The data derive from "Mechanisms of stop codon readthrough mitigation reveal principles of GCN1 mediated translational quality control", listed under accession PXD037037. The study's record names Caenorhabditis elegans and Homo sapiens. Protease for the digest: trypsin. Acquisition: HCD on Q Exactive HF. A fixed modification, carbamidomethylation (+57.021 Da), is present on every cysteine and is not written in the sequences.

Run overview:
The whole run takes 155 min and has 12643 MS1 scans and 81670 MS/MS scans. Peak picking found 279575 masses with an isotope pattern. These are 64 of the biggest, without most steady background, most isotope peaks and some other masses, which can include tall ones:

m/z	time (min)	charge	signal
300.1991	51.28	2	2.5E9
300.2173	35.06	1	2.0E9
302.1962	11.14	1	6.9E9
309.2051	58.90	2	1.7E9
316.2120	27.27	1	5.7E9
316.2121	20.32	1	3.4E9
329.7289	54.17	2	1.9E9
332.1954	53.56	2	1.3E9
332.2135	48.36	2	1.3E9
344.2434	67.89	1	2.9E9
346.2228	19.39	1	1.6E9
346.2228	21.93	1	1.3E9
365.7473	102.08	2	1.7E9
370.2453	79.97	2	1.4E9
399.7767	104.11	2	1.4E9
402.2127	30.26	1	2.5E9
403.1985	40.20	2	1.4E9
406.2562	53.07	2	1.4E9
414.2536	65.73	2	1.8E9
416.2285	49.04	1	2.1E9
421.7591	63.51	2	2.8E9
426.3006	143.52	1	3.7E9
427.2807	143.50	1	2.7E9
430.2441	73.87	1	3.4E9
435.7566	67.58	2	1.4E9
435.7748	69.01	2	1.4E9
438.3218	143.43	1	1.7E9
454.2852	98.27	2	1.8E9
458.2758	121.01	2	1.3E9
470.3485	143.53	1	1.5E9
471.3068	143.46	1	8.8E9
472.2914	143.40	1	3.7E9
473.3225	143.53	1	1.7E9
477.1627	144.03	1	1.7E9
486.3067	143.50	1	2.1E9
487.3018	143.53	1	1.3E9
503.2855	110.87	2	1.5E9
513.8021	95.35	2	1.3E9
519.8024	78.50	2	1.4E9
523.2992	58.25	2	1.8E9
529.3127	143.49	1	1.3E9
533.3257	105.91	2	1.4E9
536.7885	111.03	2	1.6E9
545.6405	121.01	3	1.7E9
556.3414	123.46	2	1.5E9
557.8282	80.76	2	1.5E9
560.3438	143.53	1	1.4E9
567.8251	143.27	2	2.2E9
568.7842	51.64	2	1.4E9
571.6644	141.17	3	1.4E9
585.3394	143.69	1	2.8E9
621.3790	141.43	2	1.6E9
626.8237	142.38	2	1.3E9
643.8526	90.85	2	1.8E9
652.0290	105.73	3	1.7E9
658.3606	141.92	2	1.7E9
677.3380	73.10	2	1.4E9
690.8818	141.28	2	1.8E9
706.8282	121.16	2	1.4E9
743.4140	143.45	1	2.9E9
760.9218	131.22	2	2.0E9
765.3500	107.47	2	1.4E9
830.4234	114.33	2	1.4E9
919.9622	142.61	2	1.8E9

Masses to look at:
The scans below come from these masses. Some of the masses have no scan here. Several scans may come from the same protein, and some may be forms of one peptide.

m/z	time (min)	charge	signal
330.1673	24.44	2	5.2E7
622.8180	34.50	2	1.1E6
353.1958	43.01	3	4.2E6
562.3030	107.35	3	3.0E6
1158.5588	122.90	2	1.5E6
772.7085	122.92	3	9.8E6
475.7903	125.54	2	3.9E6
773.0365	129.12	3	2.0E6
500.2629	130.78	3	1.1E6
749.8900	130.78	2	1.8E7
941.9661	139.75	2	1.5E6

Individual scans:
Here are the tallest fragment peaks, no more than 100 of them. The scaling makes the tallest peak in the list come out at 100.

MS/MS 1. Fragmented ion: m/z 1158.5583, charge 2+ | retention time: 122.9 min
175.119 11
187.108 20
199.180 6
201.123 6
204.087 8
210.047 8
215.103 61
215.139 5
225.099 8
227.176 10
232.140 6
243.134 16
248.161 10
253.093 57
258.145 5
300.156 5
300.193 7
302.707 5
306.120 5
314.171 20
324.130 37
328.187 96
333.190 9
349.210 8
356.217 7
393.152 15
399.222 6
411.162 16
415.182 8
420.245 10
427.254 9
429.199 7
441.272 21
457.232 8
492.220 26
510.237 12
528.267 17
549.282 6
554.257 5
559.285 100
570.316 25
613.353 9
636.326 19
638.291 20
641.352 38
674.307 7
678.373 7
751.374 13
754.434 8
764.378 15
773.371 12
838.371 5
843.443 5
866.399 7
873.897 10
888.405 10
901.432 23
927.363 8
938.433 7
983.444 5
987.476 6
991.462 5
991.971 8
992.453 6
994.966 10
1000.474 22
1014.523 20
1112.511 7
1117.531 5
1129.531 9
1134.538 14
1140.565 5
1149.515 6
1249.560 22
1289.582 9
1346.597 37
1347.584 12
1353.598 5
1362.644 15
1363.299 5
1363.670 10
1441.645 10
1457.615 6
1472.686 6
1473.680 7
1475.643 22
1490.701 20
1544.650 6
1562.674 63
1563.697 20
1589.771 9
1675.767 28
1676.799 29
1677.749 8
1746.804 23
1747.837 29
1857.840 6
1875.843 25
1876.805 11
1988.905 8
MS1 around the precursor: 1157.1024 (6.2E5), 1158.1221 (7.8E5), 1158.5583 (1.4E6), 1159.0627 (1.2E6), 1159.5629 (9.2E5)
Identified fragments: [(248.161, "y(2)"), (349.210, "y(3)"), (420.245, "y(4)"), (549.282, "y(5)"), (636.326, "y(6)"), (764.378, "y(7)"), (901.432, "y(8)"), (1014.523, "y(9)"), (1289.582, "y(11)"), (1346.597, "y(12)"), (1475.643, "y(13)"), (1562.674, "y(14)"), (1675.767, "y(15)"), (1746.804, "y(16)"), (873.897, "y(16)++"), (1875.843, "y(17)"), (938.433, "y(17)++"), (1988.905, "y(18)"), (994.966, "y(18)++"), (215.103, "b(2)"), (328.187, "b(3)"), (441.272, "b(4)"), (570.316, "b(5)"), (641.352, "b(6)"), (754.434, "b(7)"), (1112.511, "y(10)-NH3"), (1544.650, "y(14)-H2O"), (1857.840, "y(17)-H2O"), (187.108, "a(2)"), (300.193, "a(3)"), (613.353, "a(6)"), (199.180, "internal-II-CO"), (201.123, "internal-LS"), (215.139, "internal-IE-CO"), (227.176, "internal-II"), (243.134, "internal-IE"), (314.171, "internal-IEA"), (356.217, "internal-IIE"), (427.254, "internal-IIEA")]
Possible sequences: {"DVIIEALSEGCDLHQSEATTK": "confident"}

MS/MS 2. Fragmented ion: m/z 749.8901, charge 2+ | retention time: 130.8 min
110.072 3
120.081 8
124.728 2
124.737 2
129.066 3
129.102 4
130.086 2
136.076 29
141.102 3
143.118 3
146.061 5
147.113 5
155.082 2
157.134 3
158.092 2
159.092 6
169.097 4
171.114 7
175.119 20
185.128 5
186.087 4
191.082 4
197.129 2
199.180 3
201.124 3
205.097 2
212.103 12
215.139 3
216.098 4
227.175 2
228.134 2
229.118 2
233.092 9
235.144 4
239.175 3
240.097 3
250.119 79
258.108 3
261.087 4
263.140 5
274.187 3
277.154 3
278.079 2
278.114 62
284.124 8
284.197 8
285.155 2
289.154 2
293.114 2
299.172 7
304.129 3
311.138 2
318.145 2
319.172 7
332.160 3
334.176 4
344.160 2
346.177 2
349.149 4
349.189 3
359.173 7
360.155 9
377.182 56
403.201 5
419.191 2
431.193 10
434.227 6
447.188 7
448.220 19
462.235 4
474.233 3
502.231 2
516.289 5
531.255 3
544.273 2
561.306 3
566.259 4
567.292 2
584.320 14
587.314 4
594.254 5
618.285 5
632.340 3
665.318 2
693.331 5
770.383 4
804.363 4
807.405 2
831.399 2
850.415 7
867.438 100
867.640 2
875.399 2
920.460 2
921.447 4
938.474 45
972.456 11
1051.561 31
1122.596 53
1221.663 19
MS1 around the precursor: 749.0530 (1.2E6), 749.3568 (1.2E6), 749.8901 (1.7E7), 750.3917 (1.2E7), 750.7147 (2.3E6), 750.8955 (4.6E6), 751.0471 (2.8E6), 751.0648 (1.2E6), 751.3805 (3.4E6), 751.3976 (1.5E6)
Identified fragments: [(175.119, "y(1)"), (274.187, "y(2)"), (584.320, "y(4)"), (770.383, "y(6)"), (867.438, "y(7)"), (434.227, "y(7)++"), (938.474, "y(8)"), (1051.561, "y(9)"), (1122.596, "y(10)"), (1221.663, "y(11)"), (278.114, "b(2)"), (377.182, "b(3)"), (448.220, "b(4)"), (561.306, "b(5)"), (632.340, "b(6)"), (158.092, "y(1)-NH3"), (567.292, "y(4)-NH3"), (850.415, "y(7)-NH3"), (920.460, "y(8)-H2O"), (921.447, "y(8)-NH3"), (261.087, "b(2)-NH3"), (359.173, "b(3)-H2O"), (360.155, "b(3)-NH3"), (431.193, "b(4)-NH3"), (544.273, "b(5)-NH3"), (250.119, "a(2)"), (349.189, "a(3)"), (141.102, "internal-AP-CO"), (143.118, "internal-VA-CO"), (155.082, "internal-PG"), (157.134, "internal-AL-CO"), (169.097, "internal-AP"), (171.114, "internal-VA"), (185.128, "internal-AL"), (235.144, "internal-YV-CO"), (263.140, "internal-YV"), (284.124, "internal-PGE"), (284.197, "internal-VAL"), (293.114, "internal-EY"), (311.138, "internal-YF"), (334.176, "internal-YVA"), (447.188, "internal-PGEY"), (594.254, "internal-PGEYF"), (120.081, "imm(F)"), (136.076, "imm(Y)")]
Possible sequences: {"NYVALAPGEYFVR": "confident"}

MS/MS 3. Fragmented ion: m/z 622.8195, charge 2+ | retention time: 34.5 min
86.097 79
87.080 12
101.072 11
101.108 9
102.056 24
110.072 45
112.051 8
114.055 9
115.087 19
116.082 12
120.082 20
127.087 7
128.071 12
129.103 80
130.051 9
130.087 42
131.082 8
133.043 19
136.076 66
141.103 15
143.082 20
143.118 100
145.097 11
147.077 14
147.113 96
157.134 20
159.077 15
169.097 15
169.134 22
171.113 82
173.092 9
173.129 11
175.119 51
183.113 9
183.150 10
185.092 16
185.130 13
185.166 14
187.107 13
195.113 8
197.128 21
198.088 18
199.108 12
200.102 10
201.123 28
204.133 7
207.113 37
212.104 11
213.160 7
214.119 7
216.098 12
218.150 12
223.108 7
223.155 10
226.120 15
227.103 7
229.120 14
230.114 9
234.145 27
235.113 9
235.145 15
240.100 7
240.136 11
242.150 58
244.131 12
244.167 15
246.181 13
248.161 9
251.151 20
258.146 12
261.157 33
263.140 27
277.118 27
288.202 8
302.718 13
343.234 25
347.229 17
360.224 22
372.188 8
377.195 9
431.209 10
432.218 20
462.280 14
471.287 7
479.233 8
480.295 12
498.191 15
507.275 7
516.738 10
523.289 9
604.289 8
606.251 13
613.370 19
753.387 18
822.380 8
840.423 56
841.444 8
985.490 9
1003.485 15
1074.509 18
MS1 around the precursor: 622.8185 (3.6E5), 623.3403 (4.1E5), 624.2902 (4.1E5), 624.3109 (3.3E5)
Identified fragments: [(147.113, "y(1)"), (246.181, "y(2)"), (343.234, "y(3)"), (480.295, "y(4)"), (753.387, "y(7)"), (377.195, "y(7)++"), (840.423, "y(8)"), (1003.485, "y(9)"), (1074.509, "y(10)"), (171.113, "b(2)"), (242.150, "b(3)"), (129.103, "y(1)-H2O"), (130.087, "y(1)-NH3"), (462.280, "y(4)-H2O"), (143.118, "a(2)"), (86.097, "imm(L/I)"), (101.108, "imm(K)"), (110.072, "imm(H)"), (136.076, "imm(Y)")]
Possible sequences: {"GIAYSGTDHPVK": "confident"}

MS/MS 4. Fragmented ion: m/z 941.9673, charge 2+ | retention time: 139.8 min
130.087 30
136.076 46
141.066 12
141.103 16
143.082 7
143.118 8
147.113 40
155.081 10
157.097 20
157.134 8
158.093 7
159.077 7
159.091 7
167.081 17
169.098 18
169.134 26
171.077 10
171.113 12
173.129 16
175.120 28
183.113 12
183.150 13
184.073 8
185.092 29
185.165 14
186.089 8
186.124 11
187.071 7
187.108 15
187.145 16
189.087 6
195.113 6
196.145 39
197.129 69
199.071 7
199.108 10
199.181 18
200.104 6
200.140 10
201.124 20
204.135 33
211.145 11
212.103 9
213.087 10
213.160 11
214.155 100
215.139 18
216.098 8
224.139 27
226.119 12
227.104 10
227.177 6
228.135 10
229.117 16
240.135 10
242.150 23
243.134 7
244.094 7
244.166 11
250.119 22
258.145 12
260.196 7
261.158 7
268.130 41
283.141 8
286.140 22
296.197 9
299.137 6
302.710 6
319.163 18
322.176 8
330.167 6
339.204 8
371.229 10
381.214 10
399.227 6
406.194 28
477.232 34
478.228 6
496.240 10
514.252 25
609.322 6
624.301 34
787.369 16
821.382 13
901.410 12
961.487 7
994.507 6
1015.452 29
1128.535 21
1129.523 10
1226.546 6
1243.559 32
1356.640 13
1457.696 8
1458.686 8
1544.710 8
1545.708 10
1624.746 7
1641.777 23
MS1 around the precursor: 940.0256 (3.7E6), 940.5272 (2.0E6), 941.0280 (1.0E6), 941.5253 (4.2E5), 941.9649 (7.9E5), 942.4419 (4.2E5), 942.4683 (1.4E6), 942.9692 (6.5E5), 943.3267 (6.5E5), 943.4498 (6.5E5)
Identified fragments: [(147.113, "y(1)"), (204.135, "y(2)"), (319.163, "y(3)"), (406.194, "y(4)"), (477.232, "y(5)"), (624.301, "y(6)"), (787.369, "y(7)"), (901.410, "y(8)"), (1015.452, "y(9)"), (1128.535, "y(10)"), (1243.559, "y(11)"), (1356.640, "y(12)"), (1457.696, "y(13)"), (1641.777, "y(15)"), (242.150, "b(2)"), (339.204, "b(3)"), (130.087, "y(1)-NH3"), (186.124, "y(2)-H2O"), (187.108, "y(2)-NH3"), (1226.546, "y(11)-NH3"), (1624.746, "y(15)-NH3"), (224.139, "b(2)-H2O"), (322.176, "b(3)-NH3"), (214.155, "a(2)"), (268.130, "internal-PST-H2O"), (286.140, "internal-PST"), (330.167, "internal-TID"), (399.227, "internal-LPST"), (514.252, "internal-PSTID"), (136.076, "imm(Y)")]
Possible sequences: {"QLPSTIDLNNYFASDGK": "confident"}

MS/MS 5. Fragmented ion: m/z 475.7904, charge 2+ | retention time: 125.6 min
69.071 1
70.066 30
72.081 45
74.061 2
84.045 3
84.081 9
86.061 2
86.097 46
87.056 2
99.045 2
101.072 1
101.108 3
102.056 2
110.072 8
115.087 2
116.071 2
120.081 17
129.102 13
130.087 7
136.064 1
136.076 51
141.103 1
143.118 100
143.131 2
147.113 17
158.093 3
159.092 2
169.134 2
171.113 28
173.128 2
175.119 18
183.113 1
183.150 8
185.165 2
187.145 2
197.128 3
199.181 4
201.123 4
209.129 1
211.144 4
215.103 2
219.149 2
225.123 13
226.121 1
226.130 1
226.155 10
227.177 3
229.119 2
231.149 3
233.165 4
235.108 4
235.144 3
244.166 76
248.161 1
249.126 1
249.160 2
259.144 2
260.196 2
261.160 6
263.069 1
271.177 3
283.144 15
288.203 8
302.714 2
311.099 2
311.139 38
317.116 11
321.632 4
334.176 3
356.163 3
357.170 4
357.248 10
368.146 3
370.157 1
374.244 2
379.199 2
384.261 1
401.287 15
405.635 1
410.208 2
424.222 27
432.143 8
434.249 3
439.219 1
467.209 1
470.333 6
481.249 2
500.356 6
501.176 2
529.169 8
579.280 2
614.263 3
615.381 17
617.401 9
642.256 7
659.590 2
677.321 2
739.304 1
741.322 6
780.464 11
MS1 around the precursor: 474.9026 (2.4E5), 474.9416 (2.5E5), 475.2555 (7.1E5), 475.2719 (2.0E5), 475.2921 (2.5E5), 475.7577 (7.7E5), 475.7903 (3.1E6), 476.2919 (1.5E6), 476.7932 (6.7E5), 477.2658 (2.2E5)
Identified fragments: [(147.113, "y(1)"), (244.166, "y(2)"), (357.248, "y(3)"), (470.333, "y(4)"), (617.401, "y(5)"), (780.464, "y(6)"), (171.113, "b(2)"), (334.176, "b(3)"), (481.249, "b(4)"), (129.102, "y(1)-H2O"), (130.087, "y(1)-NH3"), (226.155, "y(2)-H2O"), (143.118, "a(2)"), (183.150, "internal-LP-CO"), (199.181, "internal-LL-CO"), (211.144, "internal-LP"), (227.177, "internal-LL"), (233.165, "internal-FL-CO"), (261.160, "internal-FL"), (283.144, "internal-YF-CO"), (311.139, "internal-YF"), (374.244, "internal-FLL"), (410.208, "internal-VYF"), (424.222, "internal-YFL"), (70.066, "imm(P)"), (72.081, "imm(V)"), (84.081, "imm(K-NH3)"), (86.097, "imm(L/I)"), (101.108, "imm(K)"), (120.081, "imm(F)"), (136.076, "imm(Y)")]
Possible sequences: {"AVYFLLPK": "confident"}

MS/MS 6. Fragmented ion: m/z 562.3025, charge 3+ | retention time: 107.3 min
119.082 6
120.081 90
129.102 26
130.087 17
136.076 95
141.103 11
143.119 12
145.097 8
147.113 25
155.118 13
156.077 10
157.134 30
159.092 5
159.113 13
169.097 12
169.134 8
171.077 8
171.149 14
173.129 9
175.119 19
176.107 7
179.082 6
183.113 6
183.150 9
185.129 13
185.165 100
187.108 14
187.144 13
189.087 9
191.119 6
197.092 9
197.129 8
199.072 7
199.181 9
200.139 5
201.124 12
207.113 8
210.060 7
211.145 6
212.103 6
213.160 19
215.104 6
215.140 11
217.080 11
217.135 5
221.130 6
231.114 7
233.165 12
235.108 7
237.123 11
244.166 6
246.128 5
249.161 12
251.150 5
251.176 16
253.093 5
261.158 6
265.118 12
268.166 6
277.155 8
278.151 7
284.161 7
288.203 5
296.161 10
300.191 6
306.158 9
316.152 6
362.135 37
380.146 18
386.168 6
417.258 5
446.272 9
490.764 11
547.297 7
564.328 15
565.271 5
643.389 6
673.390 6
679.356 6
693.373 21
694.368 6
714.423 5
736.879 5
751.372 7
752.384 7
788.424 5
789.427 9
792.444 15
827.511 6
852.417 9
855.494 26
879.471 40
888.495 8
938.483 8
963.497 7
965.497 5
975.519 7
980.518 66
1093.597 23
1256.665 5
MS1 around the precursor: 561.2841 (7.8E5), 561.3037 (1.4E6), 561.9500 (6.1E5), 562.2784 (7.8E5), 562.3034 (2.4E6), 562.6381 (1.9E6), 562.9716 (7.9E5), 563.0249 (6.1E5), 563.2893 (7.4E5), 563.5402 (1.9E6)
Identified fragments: [(147.113, "y(1)"), (417.258, "y(3)"), (564.328, "y(4)"), (693.373, "y(5)"), (792.444, "y(6)"), (879.471, "y(7)"), (980.518, "y(8)"), (490.764, "y(8)++"), (1093.597, "y(9)"), (547.297, "y(9)++"), (1256.665, "y(10)"), (679.356, "y(11)++"), (736.879, "y(12)++"), (213.160, "b(2)"), (129.102, "y(1)-H2O"), (130.087, "y(1)-NH3"), (963.497, "y(8)-NH3"), (788.424, "b(7)-H2O"), (185.165, "a(2)"), (300.191, "a(3)"), (159.113, "internal-SV-CO"), (169.097, "internal-SV-H2O"), (171.077, "internal-TS-H2O"), (187.108, "internal-SV"), (187.144, "internal-LT-CO"), (189.087, "internal-TS"), (197.129, "internal-LT-H2O"), (215.104, "internal-VD"), (215.140, "internal-LT"), (237.123, "internal-TY-CO"), (249.161, "internal-YL-CO"), (265.118, "internal-TY"), (277.155, "internal-YL"), (316.152, "internal-VDT"), (362.135, "internal-DTY-H2O"), (380.146, "internal-DTY"), (120.081, "imm(F)"), (136.076, "imm(Y)")]
Possible sequences: {"LVDTYLTSVEFNRK": "confident"}

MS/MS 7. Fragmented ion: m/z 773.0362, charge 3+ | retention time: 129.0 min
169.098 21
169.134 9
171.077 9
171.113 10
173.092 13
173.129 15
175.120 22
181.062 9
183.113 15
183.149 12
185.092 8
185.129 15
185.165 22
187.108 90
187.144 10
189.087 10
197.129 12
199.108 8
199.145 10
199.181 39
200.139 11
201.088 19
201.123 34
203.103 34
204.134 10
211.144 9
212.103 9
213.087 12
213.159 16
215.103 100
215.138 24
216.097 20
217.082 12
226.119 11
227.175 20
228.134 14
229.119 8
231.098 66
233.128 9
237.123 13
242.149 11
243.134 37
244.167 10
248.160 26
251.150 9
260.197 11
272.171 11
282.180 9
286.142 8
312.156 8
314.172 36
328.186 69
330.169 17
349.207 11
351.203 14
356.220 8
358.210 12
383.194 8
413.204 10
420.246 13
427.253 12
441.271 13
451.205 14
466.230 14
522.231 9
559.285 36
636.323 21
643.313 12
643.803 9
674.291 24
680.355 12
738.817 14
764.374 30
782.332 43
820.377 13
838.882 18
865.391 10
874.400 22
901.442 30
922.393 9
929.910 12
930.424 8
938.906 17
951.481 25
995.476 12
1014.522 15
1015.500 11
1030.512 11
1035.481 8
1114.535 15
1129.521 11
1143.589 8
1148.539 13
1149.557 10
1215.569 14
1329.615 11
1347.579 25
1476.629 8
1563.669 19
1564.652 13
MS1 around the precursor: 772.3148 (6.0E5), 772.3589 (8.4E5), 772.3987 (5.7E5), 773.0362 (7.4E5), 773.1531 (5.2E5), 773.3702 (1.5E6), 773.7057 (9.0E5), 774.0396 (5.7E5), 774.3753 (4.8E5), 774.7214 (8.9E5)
Identified fragments: none
Possible sequences: not identified

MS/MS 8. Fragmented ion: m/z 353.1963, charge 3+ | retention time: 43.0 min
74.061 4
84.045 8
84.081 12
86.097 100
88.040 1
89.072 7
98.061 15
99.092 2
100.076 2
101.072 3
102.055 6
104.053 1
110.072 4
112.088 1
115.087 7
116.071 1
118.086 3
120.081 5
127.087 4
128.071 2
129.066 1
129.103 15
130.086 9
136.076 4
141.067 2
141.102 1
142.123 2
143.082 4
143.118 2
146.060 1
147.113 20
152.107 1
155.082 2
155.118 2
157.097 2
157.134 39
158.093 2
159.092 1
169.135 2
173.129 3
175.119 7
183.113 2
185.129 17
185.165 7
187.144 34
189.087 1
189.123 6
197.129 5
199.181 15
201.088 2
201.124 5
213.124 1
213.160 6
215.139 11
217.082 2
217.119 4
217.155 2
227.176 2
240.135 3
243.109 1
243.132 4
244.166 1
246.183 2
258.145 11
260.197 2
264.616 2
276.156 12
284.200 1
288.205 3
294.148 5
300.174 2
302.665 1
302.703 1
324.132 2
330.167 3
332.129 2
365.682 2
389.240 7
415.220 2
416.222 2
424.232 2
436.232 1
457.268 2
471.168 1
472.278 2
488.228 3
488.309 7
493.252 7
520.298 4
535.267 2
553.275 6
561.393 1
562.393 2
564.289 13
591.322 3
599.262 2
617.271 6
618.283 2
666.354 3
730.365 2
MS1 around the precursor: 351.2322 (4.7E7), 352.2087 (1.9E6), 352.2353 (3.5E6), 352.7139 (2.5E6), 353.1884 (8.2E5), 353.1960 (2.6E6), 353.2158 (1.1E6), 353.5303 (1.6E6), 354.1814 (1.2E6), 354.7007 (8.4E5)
Identified fragments: [(147.113, "y(1)"), (74.061, "y(1)++"), (294.148, "y(2)"), (488.228, "y(4)"), (617.271, "y(5)"), (730.365, "y(6)"), (365.682, "y(6)++"), (227.176, "b(2)"), (129.103, "y(1)-H2O"), (130.086, "y(1)-NH3"), (424.232, "y(4)-CH4SO"), (553.275, "y(5)-CH4SO"), (599.262, "y(5)-H2O"), (666.354, "y(6)-CH4SO"), (199.181, "a(2)"), (324.132, "internal-EGH"), (457.268, "internal-LTLE"), (471.168, "internal-EGHM(ox)"), (84.045, "imm(E-H2O)"), (84.081, "imm(K-NH3)"), (86.097, "imm(L/I)"), (102.055, "imm(E)"), (104.053, "imm(M)"), (110.072, "imm(H)")]
Possible sequences: {"LLTLEGHM(ox)K": "confident"}

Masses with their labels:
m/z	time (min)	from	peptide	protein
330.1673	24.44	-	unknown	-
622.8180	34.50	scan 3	GIAYSGTDHPVK	npp-6
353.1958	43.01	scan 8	LLTLEGHM(ox)K	nra-4
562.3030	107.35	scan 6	LVDTYLTSVEFNRK	npp-6
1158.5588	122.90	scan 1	DVIIEALSEGCDLHQSEATTK	nra-4
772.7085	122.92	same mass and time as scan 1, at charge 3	DVIIEALSEGCDLHQSEATTK	nra-4
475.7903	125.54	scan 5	AVYFLLPK	npp-6
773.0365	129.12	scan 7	unknown	-
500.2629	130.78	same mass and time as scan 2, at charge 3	NYVALAPGEYFVR	nra-4
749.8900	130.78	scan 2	NYVALAPGEYFVR	nra-4
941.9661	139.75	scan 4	QLPSTIDLNNYFASDGK	npp-6

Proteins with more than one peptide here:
- Scans 1, 2 and 8: 3 peptides of Nicotinic receptor-associated protein 4 (nra-4, H2KYE0). These scans cover residues 44-52, 833-845 and 895-915 of its 1123 residues.
- Scans 3, 4, 5 and 6: 4 peptides of NUP160 middle TPR domain-containing protein (npp-6, Q8T8M4). These scans cover residues 265-281, 520-533, 907-918 and 940-947 of its 1525 residues.